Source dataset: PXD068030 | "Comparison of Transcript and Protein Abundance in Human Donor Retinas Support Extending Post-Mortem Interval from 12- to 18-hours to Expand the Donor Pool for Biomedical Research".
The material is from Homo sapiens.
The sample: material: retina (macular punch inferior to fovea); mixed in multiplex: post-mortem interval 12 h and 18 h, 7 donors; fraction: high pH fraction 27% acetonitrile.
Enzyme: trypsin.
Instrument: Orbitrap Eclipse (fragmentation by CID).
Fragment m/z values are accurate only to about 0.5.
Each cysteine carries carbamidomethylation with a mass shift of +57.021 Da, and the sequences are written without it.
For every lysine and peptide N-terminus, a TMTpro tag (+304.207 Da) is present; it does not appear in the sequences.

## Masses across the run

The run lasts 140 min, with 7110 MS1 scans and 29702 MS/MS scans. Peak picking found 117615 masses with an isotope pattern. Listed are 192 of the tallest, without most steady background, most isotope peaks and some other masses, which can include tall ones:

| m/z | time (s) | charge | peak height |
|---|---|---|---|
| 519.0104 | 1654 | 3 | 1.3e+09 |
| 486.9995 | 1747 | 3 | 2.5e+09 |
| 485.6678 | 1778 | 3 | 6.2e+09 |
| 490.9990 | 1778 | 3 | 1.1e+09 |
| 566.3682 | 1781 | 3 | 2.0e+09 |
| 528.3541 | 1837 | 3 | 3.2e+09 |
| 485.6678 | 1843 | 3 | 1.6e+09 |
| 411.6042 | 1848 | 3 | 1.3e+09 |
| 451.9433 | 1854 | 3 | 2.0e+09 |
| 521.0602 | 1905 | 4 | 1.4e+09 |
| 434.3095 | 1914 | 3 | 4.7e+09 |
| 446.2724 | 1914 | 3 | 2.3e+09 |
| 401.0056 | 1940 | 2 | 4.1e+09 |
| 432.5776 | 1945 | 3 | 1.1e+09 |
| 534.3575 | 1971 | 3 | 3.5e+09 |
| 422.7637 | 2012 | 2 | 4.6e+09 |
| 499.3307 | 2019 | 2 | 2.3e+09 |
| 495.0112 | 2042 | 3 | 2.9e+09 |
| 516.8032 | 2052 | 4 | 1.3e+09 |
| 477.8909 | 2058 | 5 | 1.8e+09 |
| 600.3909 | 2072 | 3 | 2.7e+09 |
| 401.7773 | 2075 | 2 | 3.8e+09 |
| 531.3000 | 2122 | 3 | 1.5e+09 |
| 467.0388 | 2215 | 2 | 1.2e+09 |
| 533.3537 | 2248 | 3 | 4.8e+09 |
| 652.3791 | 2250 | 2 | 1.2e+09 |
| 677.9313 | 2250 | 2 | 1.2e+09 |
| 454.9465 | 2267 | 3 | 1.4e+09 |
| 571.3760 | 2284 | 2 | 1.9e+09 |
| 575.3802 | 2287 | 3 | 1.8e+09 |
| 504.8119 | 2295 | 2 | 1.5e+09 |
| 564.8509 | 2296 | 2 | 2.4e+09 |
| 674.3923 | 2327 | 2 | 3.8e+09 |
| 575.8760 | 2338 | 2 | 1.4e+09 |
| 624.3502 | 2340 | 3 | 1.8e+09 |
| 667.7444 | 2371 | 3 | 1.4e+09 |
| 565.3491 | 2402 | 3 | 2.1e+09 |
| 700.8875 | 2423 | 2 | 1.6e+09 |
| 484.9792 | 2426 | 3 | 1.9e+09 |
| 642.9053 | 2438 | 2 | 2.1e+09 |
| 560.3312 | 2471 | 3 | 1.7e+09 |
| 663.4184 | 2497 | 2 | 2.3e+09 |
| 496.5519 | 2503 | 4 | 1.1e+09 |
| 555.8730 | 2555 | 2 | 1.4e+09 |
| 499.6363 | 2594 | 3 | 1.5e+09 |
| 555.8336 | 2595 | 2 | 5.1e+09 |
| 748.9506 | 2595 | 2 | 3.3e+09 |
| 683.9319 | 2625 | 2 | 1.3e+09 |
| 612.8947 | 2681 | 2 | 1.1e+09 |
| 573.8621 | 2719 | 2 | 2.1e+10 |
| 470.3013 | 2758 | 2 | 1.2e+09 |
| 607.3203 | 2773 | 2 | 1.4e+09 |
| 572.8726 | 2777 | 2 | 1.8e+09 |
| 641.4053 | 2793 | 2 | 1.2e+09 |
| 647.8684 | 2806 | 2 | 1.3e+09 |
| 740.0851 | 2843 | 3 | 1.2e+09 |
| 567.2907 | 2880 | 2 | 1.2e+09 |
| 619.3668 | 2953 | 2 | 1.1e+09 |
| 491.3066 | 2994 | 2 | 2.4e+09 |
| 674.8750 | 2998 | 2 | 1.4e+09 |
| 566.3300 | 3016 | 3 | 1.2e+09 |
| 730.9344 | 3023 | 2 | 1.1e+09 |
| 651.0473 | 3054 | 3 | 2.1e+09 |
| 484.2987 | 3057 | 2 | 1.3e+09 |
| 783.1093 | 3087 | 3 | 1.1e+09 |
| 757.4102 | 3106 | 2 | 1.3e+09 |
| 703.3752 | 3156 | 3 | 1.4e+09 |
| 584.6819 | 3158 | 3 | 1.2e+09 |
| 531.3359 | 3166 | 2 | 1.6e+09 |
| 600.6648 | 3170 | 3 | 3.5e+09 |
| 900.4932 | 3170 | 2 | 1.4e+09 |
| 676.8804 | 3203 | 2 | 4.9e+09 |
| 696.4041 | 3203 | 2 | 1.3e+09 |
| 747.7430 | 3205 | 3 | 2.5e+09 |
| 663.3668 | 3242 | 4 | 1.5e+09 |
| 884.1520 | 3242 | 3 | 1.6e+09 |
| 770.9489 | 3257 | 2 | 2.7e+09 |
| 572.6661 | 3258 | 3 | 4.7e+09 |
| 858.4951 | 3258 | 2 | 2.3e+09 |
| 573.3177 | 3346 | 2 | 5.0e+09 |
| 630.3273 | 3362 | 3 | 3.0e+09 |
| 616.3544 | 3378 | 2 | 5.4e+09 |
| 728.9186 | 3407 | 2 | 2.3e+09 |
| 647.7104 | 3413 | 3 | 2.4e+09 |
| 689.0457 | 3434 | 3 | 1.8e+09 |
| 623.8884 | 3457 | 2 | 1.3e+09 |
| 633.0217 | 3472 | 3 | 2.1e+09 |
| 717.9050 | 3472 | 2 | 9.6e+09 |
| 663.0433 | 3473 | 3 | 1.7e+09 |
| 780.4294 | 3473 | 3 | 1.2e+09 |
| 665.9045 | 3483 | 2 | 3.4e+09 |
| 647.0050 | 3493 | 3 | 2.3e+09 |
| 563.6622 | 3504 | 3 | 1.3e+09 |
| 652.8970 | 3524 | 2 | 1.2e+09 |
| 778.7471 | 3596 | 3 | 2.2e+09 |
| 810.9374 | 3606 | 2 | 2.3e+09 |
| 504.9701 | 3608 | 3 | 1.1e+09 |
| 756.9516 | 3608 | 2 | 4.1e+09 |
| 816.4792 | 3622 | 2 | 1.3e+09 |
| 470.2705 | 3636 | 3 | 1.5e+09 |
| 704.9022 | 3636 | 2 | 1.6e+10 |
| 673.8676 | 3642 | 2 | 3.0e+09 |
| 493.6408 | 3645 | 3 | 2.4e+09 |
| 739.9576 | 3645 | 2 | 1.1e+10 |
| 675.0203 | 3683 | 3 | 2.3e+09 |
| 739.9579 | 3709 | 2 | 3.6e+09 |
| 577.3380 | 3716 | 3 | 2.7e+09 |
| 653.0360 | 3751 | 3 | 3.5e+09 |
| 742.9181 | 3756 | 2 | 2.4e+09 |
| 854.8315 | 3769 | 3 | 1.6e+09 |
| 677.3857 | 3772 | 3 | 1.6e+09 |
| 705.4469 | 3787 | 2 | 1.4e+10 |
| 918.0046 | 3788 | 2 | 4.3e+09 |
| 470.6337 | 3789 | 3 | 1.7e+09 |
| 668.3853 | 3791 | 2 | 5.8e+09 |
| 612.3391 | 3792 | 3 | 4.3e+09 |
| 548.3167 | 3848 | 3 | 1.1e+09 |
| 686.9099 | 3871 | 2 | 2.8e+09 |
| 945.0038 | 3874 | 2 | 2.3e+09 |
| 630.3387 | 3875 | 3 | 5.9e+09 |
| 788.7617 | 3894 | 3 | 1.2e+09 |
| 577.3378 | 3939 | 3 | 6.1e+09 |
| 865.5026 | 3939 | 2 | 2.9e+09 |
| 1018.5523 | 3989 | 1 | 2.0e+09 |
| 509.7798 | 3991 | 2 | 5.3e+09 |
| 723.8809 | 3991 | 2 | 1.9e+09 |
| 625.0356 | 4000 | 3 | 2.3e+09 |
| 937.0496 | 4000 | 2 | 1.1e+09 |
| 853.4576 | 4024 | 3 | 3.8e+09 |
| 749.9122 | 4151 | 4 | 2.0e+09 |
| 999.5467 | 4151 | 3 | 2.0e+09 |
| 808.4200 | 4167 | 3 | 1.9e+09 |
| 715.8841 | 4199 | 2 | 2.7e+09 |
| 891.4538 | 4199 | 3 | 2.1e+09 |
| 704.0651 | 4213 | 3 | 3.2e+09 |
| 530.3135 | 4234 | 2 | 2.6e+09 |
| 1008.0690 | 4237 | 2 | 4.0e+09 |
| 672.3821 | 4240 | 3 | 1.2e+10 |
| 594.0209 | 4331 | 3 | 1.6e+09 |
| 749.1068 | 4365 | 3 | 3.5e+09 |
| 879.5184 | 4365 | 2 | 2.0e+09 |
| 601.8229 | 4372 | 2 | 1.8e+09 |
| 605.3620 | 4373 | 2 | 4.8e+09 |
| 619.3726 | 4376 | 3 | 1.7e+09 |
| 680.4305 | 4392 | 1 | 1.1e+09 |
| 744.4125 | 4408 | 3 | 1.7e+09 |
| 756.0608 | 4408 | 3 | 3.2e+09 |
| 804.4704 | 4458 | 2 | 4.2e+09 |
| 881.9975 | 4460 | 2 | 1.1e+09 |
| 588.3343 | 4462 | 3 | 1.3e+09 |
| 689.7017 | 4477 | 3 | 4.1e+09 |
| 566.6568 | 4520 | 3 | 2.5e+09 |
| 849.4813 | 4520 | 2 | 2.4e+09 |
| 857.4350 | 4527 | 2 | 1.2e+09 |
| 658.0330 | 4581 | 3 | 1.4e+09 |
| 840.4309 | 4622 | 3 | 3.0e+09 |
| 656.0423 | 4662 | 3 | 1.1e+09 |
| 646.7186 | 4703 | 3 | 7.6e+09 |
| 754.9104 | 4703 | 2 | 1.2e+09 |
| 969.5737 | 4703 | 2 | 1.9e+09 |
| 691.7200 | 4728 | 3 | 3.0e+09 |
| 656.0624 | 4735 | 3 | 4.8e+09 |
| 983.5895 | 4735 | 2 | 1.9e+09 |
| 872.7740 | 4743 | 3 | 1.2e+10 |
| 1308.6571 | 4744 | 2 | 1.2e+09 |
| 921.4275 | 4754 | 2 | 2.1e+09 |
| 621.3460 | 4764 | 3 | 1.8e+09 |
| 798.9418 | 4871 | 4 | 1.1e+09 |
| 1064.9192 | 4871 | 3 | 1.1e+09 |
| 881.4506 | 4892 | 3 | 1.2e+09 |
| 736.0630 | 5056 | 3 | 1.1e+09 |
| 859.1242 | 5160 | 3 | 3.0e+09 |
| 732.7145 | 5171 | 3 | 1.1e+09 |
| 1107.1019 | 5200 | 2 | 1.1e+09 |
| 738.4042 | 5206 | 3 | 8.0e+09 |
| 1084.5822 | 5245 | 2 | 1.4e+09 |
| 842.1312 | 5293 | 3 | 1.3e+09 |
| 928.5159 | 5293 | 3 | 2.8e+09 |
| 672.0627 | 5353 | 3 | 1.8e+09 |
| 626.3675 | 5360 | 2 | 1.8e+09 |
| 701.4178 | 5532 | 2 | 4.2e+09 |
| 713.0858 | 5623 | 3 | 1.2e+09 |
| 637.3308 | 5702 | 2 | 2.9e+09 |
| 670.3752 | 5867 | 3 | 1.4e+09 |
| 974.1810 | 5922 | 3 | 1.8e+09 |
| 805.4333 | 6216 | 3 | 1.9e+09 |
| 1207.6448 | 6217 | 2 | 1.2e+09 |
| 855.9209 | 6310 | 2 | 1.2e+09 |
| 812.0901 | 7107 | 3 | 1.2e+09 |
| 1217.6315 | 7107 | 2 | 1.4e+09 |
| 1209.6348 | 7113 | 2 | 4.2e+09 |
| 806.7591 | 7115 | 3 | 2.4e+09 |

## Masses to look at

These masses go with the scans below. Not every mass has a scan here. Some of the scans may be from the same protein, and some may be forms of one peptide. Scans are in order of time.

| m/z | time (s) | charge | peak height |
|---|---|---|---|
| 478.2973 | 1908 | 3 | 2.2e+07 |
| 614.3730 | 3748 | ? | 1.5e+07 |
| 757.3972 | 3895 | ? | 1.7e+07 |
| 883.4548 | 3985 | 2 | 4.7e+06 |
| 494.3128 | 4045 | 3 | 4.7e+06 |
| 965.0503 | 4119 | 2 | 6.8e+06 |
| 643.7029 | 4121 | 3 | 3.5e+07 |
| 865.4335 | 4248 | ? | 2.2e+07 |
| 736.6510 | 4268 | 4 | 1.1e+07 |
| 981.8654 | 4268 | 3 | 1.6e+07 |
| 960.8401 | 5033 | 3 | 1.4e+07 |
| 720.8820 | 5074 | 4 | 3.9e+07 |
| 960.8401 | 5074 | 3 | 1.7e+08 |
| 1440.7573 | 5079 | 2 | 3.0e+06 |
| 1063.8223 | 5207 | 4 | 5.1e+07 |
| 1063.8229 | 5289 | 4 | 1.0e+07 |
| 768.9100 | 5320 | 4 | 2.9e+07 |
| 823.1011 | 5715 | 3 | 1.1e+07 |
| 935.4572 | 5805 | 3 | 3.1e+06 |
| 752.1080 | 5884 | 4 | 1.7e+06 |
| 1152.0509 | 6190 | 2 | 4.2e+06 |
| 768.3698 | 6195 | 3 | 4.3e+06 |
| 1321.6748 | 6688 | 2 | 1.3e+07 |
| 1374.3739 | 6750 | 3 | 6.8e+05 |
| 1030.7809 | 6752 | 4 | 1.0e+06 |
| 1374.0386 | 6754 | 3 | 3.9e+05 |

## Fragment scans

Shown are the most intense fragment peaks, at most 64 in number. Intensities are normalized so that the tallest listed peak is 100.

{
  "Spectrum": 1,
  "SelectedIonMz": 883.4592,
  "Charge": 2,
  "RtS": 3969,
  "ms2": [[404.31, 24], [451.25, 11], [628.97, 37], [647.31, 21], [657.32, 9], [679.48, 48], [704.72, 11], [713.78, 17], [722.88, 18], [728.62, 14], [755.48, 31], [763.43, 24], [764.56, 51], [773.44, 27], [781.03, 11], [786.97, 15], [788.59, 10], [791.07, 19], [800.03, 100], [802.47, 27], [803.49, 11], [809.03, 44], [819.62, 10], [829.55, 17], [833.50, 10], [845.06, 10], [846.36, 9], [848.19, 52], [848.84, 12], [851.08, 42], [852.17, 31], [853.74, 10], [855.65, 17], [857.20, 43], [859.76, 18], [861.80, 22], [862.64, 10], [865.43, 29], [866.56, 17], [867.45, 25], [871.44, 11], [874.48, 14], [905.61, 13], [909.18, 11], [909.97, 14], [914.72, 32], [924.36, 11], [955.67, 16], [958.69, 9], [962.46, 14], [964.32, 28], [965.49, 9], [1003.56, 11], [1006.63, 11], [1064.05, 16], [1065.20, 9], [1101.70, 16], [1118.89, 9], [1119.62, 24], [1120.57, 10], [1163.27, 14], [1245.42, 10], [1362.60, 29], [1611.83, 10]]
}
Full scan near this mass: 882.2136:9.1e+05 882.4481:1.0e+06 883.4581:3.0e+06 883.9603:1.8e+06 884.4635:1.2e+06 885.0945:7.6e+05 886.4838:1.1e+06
What each peak is: b1 at 404.31 | b9²⁺ at 628.97 | y6 at 647.31 | b10²⁺ at 679.48 | b11²⁺ at 722.88 | b4 at 763.43 | b12²⁺ at 773.44 | b13²⁺ at 809.03 | parent-H2O²⁺ at 874.48 | b6 at 905.61 | y10 at 1003.56 | b7 at 1006.63 | b8-H2O at 1101.70 | b8 at 1119.62 | b8 M+1 at 1120.57 | y13 at 1362.60
Top candidate: VPFDAATLHTSTAM - 99%

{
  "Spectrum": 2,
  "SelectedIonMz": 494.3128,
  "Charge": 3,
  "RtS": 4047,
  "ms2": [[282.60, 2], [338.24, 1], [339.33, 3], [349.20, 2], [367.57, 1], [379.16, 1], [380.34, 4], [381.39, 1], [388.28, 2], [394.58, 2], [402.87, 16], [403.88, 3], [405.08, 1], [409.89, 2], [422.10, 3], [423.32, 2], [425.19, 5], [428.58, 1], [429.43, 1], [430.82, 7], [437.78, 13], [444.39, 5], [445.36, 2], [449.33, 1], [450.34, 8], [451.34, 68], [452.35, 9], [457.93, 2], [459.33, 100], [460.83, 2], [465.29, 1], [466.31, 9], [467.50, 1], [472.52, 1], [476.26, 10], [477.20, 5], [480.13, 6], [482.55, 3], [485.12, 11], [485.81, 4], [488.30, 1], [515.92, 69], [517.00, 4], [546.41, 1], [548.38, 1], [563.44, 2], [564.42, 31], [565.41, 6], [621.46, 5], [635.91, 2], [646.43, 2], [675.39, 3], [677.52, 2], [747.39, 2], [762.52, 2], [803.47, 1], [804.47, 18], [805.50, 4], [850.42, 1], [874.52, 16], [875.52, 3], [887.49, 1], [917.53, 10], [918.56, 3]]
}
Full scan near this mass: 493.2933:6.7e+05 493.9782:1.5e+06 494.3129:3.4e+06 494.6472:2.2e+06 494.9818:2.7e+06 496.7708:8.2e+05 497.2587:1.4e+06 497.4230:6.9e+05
What each peak is: y3²⁺ at 339.33 | b4²⁺ at 402.87 | y1 at 451.34 | y1 M+1 at 452.35 | b5²⁺ at 459.33 | b6²⁺ at 515.92 | y2 at 564.42 | y2 M+1 at 565.41 | b3 at 675.39 | y3 at 677.52 | b4 at 804.47 | b4 M+1 at 805.50 | b5 at 917.53 | b5 M+1 at 918.56
Top candidate: ELQELLK - 75%

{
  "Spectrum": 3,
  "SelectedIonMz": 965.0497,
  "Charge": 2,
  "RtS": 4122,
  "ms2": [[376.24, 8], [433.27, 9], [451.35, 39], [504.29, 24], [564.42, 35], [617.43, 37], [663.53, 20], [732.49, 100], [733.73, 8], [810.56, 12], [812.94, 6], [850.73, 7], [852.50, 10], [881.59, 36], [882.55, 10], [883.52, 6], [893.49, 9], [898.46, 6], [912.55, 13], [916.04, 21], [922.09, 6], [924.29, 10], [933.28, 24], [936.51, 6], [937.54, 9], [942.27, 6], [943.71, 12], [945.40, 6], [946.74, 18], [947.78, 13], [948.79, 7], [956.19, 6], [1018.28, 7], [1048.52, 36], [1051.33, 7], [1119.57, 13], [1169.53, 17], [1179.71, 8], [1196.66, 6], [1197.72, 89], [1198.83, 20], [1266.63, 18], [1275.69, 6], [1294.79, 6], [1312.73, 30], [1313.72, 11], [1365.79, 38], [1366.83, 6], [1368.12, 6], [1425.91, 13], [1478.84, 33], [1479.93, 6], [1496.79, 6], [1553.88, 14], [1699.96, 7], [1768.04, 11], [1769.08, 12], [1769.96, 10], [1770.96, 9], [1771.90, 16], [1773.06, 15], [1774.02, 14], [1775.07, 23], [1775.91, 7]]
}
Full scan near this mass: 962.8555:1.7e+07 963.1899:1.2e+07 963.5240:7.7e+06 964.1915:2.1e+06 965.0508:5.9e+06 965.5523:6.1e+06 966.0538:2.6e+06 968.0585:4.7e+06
What each peak is: b1 at 376.24 | b2 at 433.27 | y1 at 451.35 | b3 at 504.29 | y2 at 564.42 | b4 at 617.43 | y3 at 663.53 | b5 at 732.49 | y4 at 810.56 | y5 at 881.59 | y5 M+1 at 882.55 | parent-H2O²⁺ at 956.19 | b8 at 1048.52 | b9 at 1119.57 | y8-H2O at 1179.71 | y8 at 1197.72 | y8 M+1 at 1198.83 | b10 at 1266.63 | y9-H2O at 1294.79 | y9 at 1312.73 | y9 M+1 at 1313.72 | b11 at 1365.79 | b11 M+1 at 1366.83 | y10 at 1425.91 | b12 at 1478.84 | y11 at 1496.79 | y12 at 1553.88
Top candidate: AGALN[+0.9840]SNDAFVLK - 99%

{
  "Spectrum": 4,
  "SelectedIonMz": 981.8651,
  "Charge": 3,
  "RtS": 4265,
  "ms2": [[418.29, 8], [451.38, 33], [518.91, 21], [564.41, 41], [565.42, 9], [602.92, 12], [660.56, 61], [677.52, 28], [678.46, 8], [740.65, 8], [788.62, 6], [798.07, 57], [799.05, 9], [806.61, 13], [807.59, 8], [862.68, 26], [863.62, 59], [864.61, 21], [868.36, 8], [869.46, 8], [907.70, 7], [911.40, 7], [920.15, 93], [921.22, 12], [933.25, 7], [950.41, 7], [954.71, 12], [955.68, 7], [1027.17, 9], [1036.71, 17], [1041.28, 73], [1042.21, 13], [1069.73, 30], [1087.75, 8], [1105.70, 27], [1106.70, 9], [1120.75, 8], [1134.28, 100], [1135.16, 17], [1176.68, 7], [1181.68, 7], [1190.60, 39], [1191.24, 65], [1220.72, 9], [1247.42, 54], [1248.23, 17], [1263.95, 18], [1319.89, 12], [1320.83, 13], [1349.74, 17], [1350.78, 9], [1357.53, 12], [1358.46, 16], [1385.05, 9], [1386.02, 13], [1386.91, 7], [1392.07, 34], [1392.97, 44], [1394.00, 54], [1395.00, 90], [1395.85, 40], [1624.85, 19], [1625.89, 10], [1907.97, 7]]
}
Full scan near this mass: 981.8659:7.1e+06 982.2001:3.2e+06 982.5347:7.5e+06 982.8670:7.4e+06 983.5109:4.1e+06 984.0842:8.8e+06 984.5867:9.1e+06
What each peak is: b1 at 418.29 | y1 at 451.38 | b4²⁺ at 518.91 | y2 at 564.41 | y2 M+1 at 565.42 | b6²⁺ at 602.92 | b7²⁺ at 660.56 | y3 at 677.52 | y3 M+1 at 678.46 | b8²⁺ at 740.65 | y4-H2O at 788.62 | b9²⁺ at 798.07 | y4 at 806.61 | y4 M+1 at 807.59 | b10²⁺ at 862.68 | y5 at 863.62 | y5 M+1 at 864.61 | b3 at 907.70 | b11²⁺ at 920.15 | y14²⁺ at 954.71 | b4 at 1036.71 | b13²⁺ at 1041.28 | b14²⁺ at 1069.73 | y7-H2O at 1087.75 | y7 at 1105.70 | y7 M+1 at 1106.70 | b15²⁺ at 1134.28 | b16-H2O²⁺ at 1181.68 | b16²⁺ at 1190.60 | y8 at 1220.72 | b17²⁺ at 1247.42 | y17²⁺ at 1263.95 | b7 at 1319.89 | y9 at 1349.74 | y9 M+1 at 1350.78 | y11 at 1624.85 | y11 M+1 at 1625.89 | y14 at 1907.97
Top candidate: LGKEPADCDEDELGEILK - 99%

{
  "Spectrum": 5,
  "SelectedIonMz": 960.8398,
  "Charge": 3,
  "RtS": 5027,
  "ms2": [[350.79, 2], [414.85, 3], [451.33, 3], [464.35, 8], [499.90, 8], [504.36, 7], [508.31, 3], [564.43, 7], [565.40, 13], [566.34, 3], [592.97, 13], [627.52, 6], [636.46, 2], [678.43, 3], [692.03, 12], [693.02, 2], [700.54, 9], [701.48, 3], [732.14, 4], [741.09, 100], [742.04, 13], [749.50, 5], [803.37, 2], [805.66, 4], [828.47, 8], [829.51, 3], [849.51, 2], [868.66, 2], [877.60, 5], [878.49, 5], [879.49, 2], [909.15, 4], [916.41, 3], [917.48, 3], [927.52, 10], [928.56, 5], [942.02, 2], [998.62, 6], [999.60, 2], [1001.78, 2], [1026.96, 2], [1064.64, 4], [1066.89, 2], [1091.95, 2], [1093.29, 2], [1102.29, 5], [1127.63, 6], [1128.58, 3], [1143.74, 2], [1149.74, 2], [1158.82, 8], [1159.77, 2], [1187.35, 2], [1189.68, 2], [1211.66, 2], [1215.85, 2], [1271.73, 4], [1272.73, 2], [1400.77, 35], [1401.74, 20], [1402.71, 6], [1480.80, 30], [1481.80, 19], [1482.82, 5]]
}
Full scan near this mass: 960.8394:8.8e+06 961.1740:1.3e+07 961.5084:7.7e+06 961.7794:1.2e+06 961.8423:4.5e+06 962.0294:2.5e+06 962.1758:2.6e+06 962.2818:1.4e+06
What each peak is: y1 at 451.33 | b7²⁺ at 499.90 | b2 at 504.36 | y2 at 508.31 | y3 at 565.40 | y3 M+1 at 566.34 | b9²⁺ at 592.97 | y4 at 678.43 | b11-H2O²⁺ at 692.03 | b4 at 700.54 | b4 M+1 at 701.48 | y11²⁺ at 741.09 | y5 at 749.50 | y12²⁺ at 805.66 | b5 at 828.47 | b5 M+1 at 829.51 | y14²⁺ at 877.60 | b15²⁺ at 909.15 | b6 at 927.52 | b6 M+1 at 928.56 | b7 at 998.62 | b7 M+1 at 999.60 | y7 at 1064.64 | b18²⁺ at 1102.29 | b8 at 1127.63 | b8 M+1 at 1128.58 | b19²⁺ at 1158.82 | y8 at 1211.66 | b10 at 1271.73 | b10 M+1 at 1272.73 | b11 at 1400.77 | b11 M+1 at 1401.74 | y11 at 1480.80 | y11 M+1 at 1481.80
Top candidate: AQPVQVAEGSEPDGFWEALGGK - 99%

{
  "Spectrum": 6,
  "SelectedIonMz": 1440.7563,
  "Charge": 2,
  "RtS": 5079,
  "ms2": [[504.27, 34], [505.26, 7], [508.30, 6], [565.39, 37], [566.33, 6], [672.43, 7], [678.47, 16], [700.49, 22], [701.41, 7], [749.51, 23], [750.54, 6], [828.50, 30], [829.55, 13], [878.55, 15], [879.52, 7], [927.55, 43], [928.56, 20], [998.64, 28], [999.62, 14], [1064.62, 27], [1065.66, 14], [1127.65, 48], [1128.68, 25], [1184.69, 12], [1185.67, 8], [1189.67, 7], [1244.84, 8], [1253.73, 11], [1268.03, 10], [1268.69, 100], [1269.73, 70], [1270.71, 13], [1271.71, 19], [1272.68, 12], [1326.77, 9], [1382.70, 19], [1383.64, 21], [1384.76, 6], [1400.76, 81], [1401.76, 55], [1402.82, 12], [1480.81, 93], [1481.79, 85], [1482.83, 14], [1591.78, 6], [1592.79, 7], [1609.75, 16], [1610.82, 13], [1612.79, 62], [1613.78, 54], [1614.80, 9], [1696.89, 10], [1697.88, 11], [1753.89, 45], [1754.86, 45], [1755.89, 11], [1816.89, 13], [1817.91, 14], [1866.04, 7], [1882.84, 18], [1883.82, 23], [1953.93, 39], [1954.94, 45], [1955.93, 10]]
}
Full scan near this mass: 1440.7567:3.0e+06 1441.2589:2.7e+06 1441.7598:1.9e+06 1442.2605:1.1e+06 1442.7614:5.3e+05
Same neutral mass as scan 5, at another charge. The peaks in common include scan 5's b10, b11, y2, y3, y4, y5, y7 and y11.
What each peak is: b2 at 504.27 | b2 M+1 at 505.26 | y2 at 508.30 | y3 at 565.39 | y3 M+1 at 566.33 | a4 at 672.43 | y4 at 678.47 | b4 at 700.49 | b4 M+1 at 701.41 | y5 at 749.51 | y5 M+1 at 750.54 | b5 at 828.50 | b5 M+1 at 829.55 | y6 at 878.55 | y6 M+1 at 879.52 | b6 at 927.55 | b6 M+1 at 928.56 | b7 at 998.64 | b7 M+1 at 999.62 | y7 at 1064.62 | y7 M+1 at 1065.66 | b8 at 1127.65 | b8 M+1 at 1128.68 | b9 at 1184.69 | b9 M+1 at 1185.67 | b10-H2O at 1253.73 | y9 at 1268.69 | y9 M+1 at 1269.73 | b10 at 1271.71 | b10 M+1 at 1272.68 | b11-H2O at 1382.70 | y10 at 1383.64 | y10 M+1 at 1384.76 | b11 at 1400.76 | b11 M+1 at 1401.76 | y11 at 1480.81 | y11 M+1 at 1481.79 | y12-H2O at 1591.78 | y12-NH3 at 1592.79 | y12 at 1609.75 | y12 M+1 at 1610.82 | b13 at 1612.79 | b13 M+1 at 1613.78 | y13 at 1696.89 | y13 M+1 at 1697.88 | y14 at 1753.89 | y14 M+1 at 1754.86 | b15 at 1816.89 | b15 M+1 at 1817.91 | y15-NH3 at 1866.04 | y15 at 1882.84 | y15 M+1 at 1883.82 | y16 at 1953.93 | y16 M+1 at 1954.94
Top candidate: AQPVQVAEGSEPDGFWEALGGK - 99%

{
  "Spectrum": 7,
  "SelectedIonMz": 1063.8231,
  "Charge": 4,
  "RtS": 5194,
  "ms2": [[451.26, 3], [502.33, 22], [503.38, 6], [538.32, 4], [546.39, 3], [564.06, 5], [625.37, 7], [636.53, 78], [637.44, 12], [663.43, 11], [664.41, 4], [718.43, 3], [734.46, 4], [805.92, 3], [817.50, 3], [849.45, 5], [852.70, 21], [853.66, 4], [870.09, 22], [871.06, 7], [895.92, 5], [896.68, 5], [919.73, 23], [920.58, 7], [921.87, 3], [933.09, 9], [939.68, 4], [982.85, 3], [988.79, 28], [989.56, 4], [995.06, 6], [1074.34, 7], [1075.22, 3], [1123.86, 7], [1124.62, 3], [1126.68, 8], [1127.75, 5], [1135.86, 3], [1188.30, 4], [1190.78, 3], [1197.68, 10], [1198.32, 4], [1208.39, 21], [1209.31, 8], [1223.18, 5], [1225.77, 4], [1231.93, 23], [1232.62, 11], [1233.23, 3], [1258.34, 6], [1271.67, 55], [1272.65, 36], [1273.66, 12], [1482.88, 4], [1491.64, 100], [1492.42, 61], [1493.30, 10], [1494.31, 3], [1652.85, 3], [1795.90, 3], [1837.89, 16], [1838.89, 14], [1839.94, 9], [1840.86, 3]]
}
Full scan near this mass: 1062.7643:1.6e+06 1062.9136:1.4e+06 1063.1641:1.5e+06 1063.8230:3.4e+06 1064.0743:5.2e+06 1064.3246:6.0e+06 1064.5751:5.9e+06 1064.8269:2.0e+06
What each peak is: y1 at 451.26 | b2 at 546.39 | b3-H2O at 625.37 | y9²⁺ at 636.53 | y3 at 663.43 | y3 M+1 at 664.41 | y4 at 734.46 | y17³⁺ at 805.92 | y5 at 849.45 | y10²⁺ at 852.70 | b13²⁺ at 870.09 | y11²⁺ at 895.92 | b14²⁺ at 919.73 | y12²⁺ at 939.68 | b17²⁺ at 1074.34 | b18²⁺ at 1123.86 | b19²⁺ at 1188.30 | y17²⁺ at 1208.39 | b20²⁺ at 1231.93 | y9 at 1271.67 | y9 M+1 at 1272.65 | b22²⁺ at 1491.64 | b25²⁺ at 1652.85 | b14 at 1837.89 | b14 M+1 at 1838.89
Top candidate: LQPFNSSEDSTN[+0.9840]LVPLVVESSKPPEVDAPDK - 55%; LQPFN[+0.9840]SSEDSTNLVPLVVESSKPPEVDAPDK - 20%
The peaks do not settle the modification site.

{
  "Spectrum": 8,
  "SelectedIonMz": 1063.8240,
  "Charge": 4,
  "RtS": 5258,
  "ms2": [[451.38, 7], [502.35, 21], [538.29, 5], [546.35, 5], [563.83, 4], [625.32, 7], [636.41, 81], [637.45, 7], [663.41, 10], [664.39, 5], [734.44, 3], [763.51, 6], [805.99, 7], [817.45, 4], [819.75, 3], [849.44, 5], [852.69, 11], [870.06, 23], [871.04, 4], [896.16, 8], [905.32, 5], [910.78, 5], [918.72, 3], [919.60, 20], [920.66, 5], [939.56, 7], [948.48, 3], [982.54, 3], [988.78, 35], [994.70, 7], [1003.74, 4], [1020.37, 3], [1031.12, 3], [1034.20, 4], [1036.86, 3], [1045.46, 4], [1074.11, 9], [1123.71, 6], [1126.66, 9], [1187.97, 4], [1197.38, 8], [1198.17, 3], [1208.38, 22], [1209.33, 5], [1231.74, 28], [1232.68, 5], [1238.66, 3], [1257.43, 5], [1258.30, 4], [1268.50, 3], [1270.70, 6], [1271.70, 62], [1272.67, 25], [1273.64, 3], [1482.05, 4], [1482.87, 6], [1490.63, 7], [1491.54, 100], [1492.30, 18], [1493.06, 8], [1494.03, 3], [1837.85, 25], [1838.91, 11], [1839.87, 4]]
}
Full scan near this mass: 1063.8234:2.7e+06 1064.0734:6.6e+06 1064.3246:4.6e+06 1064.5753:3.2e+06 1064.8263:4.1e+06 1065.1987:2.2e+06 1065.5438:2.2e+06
What each peak is: y1 at 451.38 | b2 at 546.35 | b3-H2O at 625.32 | y9²⁺ at 636.41 | y3 at 663.41 | y3 M+1 at 664.39 | y4 at 734.44 | y5 at 849.44 | y10²⁺ at 852.69 | b13²⁺ at 870.06 | y11²⁺ at 896.16 | b14²⁺ at 919.60 | y12²⁺ at 939.56 | y6 at 948.48 | b17²⁺ at 1074.11 | b18²⁺ at 1123.71 | y17²⁺ at 1208.38 | b20²⁺ at 1231.74 | y9 at 1271.70 | y9 M+1 at 1272.67 | b22²⁺ at 1491.54 | b14 at 1837.85 | b14 M+1 at 1838.91
Top candidate: LQPFNSSEDSTN[+0.9840]LVPLVVESSKPPEVDAPDK - 40%; LQPFN[+0.9840]SSEDSTNLVPLVVESSKPPEVDAPDK - 40%
The peaks do not settle the modification site.

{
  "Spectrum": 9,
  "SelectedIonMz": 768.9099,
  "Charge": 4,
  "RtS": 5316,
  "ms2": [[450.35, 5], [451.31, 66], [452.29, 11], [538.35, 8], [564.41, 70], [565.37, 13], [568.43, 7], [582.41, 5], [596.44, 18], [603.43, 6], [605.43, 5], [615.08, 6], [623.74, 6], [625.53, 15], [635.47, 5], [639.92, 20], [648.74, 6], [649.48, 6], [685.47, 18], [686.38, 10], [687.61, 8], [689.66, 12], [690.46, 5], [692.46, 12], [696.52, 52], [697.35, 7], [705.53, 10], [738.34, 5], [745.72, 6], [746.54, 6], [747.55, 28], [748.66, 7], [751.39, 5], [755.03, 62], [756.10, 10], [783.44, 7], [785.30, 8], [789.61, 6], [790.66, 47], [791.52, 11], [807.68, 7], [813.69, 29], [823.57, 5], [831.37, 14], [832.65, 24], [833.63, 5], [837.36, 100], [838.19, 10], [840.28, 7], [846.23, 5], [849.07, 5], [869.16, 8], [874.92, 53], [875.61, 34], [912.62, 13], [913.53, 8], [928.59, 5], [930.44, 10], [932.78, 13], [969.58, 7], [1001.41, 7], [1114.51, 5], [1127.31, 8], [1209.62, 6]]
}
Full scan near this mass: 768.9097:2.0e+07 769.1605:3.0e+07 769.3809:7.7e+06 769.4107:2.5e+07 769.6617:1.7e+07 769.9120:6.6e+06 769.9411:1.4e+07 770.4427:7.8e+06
What each peak is: y1 at 451.31 | y1 M+1 at 452.29 | y2 at 564.41 | y2 M+1 at 565.37 | y8²⁺ at 568.43 | y9²⁺ at 625.53 | y3 at 635.47 | y4 at 692.46 | b12-H2O²⁺ at 696.52 | b12²⁺ at 705.53 | y11²⁺ at 747.55 | b13²⁺ at 755.03 | b14²⁺ at 790.66 | y13²⁺ at 832.65 | b16²⁺ at 912.62 | y15²⁺ at 932.78 | b17²⁺ at 969.58 | b20²⁺ at 1127.31 | b10 at 1209.62
Top candidate: VSN[+0.9840]GAGTMSVSLVADENPFAQGALK - 80%

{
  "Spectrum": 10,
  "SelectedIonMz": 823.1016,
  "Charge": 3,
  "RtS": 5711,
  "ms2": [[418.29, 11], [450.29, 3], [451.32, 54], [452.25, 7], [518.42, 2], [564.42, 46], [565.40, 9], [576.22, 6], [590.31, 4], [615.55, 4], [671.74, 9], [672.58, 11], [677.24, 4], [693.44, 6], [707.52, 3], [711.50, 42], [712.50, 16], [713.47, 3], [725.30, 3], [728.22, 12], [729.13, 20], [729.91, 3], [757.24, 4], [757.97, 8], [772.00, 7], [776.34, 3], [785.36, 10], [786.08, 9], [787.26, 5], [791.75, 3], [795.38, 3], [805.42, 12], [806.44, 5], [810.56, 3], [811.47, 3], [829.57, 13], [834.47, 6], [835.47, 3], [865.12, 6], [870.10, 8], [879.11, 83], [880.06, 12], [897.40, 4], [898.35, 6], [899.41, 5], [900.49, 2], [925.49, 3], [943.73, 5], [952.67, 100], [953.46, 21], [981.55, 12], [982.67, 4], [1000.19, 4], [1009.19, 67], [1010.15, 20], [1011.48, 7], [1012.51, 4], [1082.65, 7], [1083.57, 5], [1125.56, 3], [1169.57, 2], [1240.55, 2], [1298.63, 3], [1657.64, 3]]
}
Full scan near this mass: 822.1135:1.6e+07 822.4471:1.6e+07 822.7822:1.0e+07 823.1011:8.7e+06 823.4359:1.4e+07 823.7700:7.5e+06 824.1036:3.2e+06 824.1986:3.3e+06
What each peak is: b1 at 418.29 | y1 at 451.32 | y1 M+1 at 452.25 | y2 at 564.42 | y2 M+1 at 565.40 | b3 at 590.31 | b10²⁺ at 707.52 | y3 at 711.50 | y3 M+1 at 712.50 | b11²⁺ at 772.00 | y4 at 810.56 | b12²⁺ at 829.57 | b5 at 834.47 | b5 M+1 at 835.47 | b13-H2O²⁺ at 870.10 | b13²⁺ at 879.11 | y5 at 925.49 | b14²⁺ at 952.67 | b6 at 981.55 | b6 M+1 at 982.67 | b15-H2O²⁺ at 1000.19 | b15²⁺ at 1009.19 | b7 at 1082.65 | b7 M+1 at 1083.57 | b12 at 1657.64
Top candidate: LN[+0.9840]GPFFTSEDEDVFLK - 95%

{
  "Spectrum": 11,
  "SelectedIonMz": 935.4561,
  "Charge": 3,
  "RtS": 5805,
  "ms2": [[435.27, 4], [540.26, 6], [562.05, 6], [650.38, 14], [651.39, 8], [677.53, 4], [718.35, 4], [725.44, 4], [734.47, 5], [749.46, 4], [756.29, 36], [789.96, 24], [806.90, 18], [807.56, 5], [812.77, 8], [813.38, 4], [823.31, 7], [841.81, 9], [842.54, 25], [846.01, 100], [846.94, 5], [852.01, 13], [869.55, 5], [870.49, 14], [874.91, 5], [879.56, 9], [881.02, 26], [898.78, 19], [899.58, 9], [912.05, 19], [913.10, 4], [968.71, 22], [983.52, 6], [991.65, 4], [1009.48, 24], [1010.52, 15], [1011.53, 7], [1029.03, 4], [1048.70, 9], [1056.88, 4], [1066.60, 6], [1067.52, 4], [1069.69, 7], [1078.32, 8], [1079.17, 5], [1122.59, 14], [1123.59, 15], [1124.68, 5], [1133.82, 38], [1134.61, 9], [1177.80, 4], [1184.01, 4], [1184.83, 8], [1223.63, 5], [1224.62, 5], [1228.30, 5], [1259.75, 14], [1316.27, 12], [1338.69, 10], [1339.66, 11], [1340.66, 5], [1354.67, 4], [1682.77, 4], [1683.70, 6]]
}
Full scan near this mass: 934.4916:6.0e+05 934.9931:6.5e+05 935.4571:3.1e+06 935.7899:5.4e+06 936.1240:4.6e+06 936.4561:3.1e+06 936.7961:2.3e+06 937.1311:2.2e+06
What each peak is: y3 at 435.27 | y9²⁺ at 562.05 | y5 at 650.38 | y6 at 749.46 | b4 at 823.31 | b13²⁺ at 841.81 | y16²⁺ at 898.78 | b6 at 1009.48 | b6 M+1 at 1010.52 | y19²⁺ at 1048.70 | b7 at 1066.60 | b7 M+1 at 1067.52 | b17²⁺ at 1078.32 | y9 at 1122.59 | y10 at 1223.63 | y11 at 1338.69 | y11 M+1 at 1339.66 | b13 at 1682.77
Top candidate: MCINSVGN[+0.9840]GDIDTPFEVSQFLR - 85%

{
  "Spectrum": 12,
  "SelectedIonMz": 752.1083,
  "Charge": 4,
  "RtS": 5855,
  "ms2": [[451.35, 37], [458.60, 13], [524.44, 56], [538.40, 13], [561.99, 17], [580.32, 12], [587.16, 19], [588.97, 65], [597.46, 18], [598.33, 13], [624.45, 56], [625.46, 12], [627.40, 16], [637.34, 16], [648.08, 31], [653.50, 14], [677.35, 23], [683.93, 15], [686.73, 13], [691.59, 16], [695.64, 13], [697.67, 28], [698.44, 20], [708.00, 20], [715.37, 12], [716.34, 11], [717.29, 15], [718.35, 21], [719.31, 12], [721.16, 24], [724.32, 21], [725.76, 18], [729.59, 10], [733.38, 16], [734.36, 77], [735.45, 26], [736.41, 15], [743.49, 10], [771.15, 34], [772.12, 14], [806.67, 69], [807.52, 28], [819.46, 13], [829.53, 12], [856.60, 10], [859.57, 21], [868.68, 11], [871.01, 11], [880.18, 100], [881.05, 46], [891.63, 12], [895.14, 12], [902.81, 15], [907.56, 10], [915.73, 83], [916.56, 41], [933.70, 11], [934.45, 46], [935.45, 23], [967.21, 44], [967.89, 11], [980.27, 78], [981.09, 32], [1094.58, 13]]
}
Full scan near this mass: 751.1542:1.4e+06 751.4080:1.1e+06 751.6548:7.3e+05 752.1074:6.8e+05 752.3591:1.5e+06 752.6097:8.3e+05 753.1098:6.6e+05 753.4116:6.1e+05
What each peak is: y10²⁺ at 597.46 | y5-H2O at 637.34 | y11²⁺ at 648.08 | b3 at 718.35 | b3 M+1 at 719.31 | y13²⁺ at 771.15 | y14²⁺ at 806.67 | b4 at 819.46 | b12²⁺ at 856.60 | y15²⁺ at 880.18 | y16²⁺ at 915.73 | b5 at 934.45 | b5 M+1 at 935.45 | y17²⁺ at 980.27
Top candidate: SYYTDLEAFAM[+15.9949]VTAGLCHDIDHR - 99%

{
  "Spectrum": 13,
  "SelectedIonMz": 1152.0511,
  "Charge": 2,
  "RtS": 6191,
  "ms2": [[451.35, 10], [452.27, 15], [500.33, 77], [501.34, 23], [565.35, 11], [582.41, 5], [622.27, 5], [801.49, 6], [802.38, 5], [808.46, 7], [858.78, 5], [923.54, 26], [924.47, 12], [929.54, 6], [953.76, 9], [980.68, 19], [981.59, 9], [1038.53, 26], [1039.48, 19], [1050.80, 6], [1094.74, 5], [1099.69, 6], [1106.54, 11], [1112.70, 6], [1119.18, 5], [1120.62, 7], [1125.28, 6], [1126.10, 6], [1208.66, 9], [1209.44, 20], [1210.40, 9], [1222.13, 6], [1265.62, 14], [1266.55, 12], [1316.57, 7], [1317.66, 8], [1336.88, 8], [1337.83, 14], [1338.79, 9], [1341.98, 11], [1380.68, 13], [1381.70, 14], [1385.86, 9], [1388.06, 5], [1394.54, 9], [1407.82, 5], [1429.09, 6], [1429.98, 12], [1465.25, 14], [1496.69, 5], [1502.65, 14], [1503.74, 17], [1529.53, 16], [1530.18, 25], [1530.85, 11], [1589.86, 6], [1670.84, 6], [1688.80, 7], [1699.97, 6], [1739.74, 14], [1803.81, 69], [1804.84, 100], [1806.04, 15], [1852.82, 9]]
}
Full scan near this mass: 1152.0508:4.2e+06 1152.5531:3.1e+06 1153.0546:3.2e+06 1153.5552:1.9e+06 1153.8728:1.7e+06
What each peak is: b1 at 452.27 | y4 at 500.33 | y4 M+1 at 501.34 | b2 at 565.35 | b3 at 622.27 | y7 at 801.49 | b4 at 808.46 | b5 at 923.54 | b5 M+1 at 924.47 | b6 at 1038.53 | b6 M+1 at 1039.48 | y10 at 1265.62 | y10 M+1 at 1266.55 | b8 at 1316.57 | b8 M+1 at 1317.66 | y11 at 1380.68 | b9 at 1502.65 | b10 at 1589.86 | b11-H2O at 1670.84 | b11 at 1688.80 | b12 at 1803.81
Top candidate: FLGWDDDYWSVDPLDR - 99%

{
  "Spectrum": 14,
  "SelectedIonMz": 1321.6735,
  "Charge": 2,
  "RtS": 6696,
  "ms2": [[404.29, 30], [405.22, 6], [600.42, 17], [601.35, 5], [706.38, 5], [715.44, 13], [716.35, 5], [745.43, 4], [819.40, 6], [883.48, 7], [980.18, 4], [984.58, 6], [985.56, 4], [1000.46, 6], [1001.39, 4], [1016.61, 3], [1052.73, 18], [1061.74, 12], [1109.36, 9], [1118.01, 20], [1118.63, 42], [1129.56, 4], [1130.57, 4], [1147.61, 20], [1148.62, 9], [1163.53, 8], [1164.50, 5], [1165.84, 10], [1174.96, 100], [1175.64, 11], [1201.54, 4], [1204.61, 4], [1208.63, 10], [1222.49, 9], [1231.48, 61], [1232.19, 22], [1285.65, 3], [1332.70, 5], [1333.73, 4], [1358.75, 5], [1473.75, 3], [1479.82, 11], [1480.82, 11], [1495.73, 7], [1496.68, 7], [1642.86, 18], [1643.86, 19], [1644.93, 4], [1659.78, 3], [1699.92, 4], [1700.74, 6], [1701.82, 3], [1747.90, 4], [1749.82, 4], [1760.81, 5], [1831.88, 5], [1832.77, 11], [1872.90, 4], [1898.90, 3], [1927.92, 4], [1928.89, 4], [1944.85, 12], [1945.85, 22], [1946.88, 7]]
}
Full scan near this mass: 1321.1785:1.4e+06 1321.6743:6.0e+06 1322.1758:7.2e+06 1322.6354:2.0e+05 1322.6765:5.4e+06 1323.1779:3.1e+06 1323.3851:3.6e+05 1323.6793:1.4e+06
What each peak is: b1 at 404.29 | b1 M+1 at 405.22 | b3 at 600.42 | b3 M+1 at 601.35 | b4 at 715.44 | b4 M+1 at 716.35 | b6 at 883.48 | b7 at 984.58 | b7 M+1 at 985.56 | y9 at 1000.46 | y9 M+1 at 1001.39 | b8-H2O at 1129.56 | b8 at 1147.61 | b8 M+1 at 1148.62 | y10 at 1163.53 | y10 M+1 at 1164.50 | b9 at 1204.61 | b10 at 1332.70 | b10 M+1 at 1333.73 | b11 at 1479.82 | b11 M+1 at 1480.82 | y13 at 1495.73 | y13 M+1 at 1496.68 | b12 at 1642.86 | b12 M+1 at 1643.86 | b13 at 1699.92 | y17 at 1927.92 | y17 M+1 at 1928.89
Top candidate: VPVDPATYGQFYGGDSYIILY - 99%

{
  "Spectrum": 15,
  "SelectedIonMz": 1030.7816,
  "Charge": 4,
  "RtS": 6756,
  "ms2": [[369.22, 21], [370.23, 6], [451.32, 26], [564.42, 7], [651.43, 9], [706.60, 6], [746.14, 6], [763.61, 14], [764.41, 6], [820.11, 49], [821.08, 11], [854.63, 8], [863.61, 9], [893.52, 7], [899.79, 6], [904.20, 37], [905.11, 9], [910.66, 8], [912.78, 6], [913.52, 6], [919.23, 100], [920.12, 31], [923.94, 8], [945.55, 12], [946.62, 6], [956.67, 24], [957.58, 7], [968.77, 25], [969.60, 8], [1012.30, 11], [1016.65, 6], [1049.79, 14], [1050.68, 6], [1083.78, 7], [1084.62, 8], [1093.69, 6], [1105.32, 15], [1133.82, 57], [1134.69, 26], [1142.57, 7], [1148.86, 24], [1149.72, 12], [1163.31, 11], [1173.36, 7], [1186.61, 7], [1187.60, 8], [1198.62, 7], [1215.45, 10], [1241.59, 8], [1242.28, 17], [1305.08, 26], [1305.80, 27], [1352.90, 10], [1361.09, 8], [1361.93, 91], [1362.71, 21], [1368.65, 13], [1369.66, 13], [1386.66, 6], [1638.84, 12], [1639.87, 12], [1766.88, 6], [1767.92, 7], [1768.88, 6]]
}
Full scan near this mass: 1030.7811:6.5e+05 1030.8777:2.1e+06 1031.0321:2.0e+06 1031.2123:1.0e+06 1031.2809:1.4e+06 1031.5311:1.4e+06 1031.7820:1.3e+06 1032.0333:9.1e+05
What each peak is: y1 at 451.32 | y2 at 564.42 | y3 at 651.43 | b11²⁺ or y4-NH3 at 763.61 | b12²⁺ at 820.11 | b13²⁺ at 863.61 | y5 at 893.52 | y14²⁺ at 919.23 | b6 at 945.55 | b6 M+1 at 946.62 | b15²⁺ at 956.67 | y15²⁺ at 968.77 | y16²⁺ or b16-H2O²⁺ at 1012.30 | b7 at 1016.65 | b17²⁺ at 1049.79 | y18²⁺ at 1105.32 | b19-H2O²⁺ at 1133.82 | b19²⁺ at 1142.57 | y19²⁺ at 1148.86 | y21²⁺ at 1241.59 | b12 at 1638.84 | b12 M+1 at 1639.87
Top candidate: QSLQALACYADISVSEGSVPESADMDVVLESLK - 90%

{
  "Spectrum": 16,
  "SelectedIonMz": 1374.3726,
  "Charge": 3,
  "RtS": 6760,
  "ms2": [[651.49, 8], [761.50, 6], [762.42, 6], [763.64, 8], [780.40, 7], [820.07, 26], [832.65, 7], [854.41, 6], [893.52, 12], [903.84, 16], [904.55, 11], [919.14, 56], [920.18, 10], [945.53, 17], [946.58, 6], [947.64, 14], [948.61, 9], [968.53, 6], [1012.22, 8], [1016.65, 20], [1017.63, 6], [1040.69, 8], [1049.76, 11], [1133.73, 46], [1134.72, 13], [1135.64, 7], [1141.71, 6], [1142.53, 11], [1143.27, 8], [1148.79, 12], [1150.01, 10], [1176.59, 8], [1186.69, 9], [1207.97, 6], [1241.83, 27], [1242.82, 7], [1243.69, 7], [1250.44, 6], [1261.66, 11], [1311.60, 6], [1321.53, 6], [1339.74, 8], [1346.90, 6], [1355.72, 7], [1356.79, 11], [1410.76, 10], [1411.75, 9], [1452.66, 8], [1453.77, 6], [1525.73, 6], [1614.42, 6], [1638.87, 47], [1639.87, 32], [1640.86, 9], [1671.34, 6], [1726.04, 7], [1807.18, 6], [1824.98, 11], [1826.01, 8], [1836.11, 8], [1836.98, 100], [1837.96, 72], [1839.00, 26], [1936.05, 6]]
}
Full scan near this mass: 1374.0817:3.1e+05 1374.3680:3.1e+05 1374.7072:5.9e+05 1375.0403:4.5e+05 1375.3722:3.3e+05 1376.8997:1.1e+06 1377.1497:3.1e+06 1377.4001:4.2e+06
What each peak is: y3 at 651.49 | b4 at 761.50 | y4 at 780.40 | b12²⁺ at 820.07 | b5 at 832.65 | y5 at 893.52 | y14²⁺ at 919.14 | b6 at 945.53 | b6 M+1 at 946.58 | y15²⁺ at 968.53 | y16²⁺ or b16-H2O²⁺ at 1012.22 | b7 at 1016.65 | b7 M+1 at 1017.63 | y17²⁺ or b17-H2O²⁺ at 1040.69 | b17²⁺ at 1049.76 | b19-H2O²⁺ at 1133.73 | b19²⁺ at 1142.53 | y19²⁺ at 1148.79 | b8 at 1176.59 | y21²⁺ at 1241.83 | b9 at 1339.74 | y23²⁺ at 1355.72 | b10 at 1410.76 | b10 M+1 at 1411.75 | b11 at 1525.73 | b28²⁺ at 1614.42 | b12 at 1638.87 | b12 M+1 at 1639.87 | b13 at 1726.04 | b14 at 1824.98 | b14 M+1 at 1826.01 | y14 at 1836.98 | y14 M+1 at 1837.96 | y15 at 1936.05
Top candidate: QSLQALACYADISVSEGSVPESADMDVVLESLK picked at isotope +1 - 99%

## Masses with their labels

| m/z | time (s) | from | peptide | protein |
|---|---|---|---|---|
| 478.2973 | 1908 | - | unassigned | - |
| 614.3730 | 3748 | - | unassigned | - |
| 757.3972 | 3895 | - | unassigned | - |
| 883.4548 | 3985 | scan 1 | VPFDAATLHTSTAM | GSN |
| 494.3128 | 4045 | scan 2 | ELQELLK (uncertain) | - |
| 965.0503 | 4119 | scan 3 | AGALN[+0.9840]SNDAFVLK | GSN |
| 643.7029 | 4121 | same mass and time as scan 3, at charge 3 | AGALN[+0.9840]SNDAFVLK | GSN |
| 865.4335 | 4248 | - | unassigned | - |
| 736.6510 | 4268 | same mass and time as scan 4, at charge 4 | LGKEPADCDEDELGEILK | PDE6B |
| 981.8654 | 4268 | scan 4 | LGKEPADCDEDELGEILK | PDE6B |
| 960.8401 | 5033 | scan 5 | AQPVQVAEGSEPDGFWEALGGK | GSN |
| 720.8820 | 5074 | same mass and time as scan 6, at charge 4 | AQPVQVAEGSEPDGFWEALGGK | GSN |
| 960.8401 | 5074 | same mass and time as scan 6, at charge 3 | AQPVQVAEGSEPDGFWEALGGK | GSN |
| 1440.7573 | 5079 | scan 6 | AQPVQVAEGSEPDGFWEALGGK | GSN |
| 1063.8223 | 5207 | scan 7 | LQPFNSSEDSTN[+0.9840]LVPLVVESSKPPEVDAPDK (uncertain) | FAM169A, if the peptide is right |
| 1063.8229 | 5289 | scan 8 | LQPFNSSEDSTN[+0.9840]LVPLVVESSKPPEVDAPDK (only a guess) | FAM169A, if the peptide is right |
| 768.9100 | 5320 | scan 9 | VSN[+0.9840]GAGTMSVSLVADENPFAQGALK (uncertain) | GSN, if the peptide is right |
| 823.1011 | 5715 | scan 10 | LN[+0.9840]GPFFTSEDEDVFLK | PDE6B |
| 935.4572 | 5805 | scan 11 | MCINSVGN[+0.9840]GDIDTPFEVSQFLR | TSNAX |
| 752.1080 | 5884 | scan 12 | SYYTDLEAFAM[+15.9949]VTAGLCHDIDHR | PDE6B |
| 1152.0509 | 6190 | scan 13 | FLGWDDDYWSVDPLDR | GSN |
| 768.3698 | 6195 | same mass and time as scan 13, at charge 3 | FLGWDDDYWSVDPLDR | GSN |
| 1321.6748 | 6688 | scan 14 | VPVDPATYGQFYGGDSYIILY | GSN |
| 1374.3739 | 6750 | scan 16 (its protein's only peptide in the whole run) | QSLQALACYADISVSEGSVPESADMDVVLESLK picked at isotope +1 | RIC8A (rests on one peptide) |
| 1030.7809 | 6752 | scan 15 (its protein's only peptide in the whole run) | QSLQALACYADISVSEGSVPESADMDVVLESLK | RIC8A (rests on one peptide) |
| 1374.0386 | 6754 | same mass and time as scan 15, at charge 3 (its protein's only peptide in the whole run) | QSLQALACYADISVSEGSVPESADMDVVLESLK | RIC8A (rests on one peptide) |

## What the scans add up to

- Scans 1, 3, 5, 6, 13 and 14: 5 peptides of Gelsolin (GSN, P06396). These scans cover residues 420-433, 458-478, 585-597, 627-648 and 760-775 of its 782 residues. Scan 9 may belong here too.
- Scans 4, 10 and 12: 3 peptides of Rod cGMP-specific 3',5'-cyclic phosphodiesterase subunit beta (PDE6B, P35913). These scans cover residues 196-211, 473-490 and 580-602 of its 854 residues.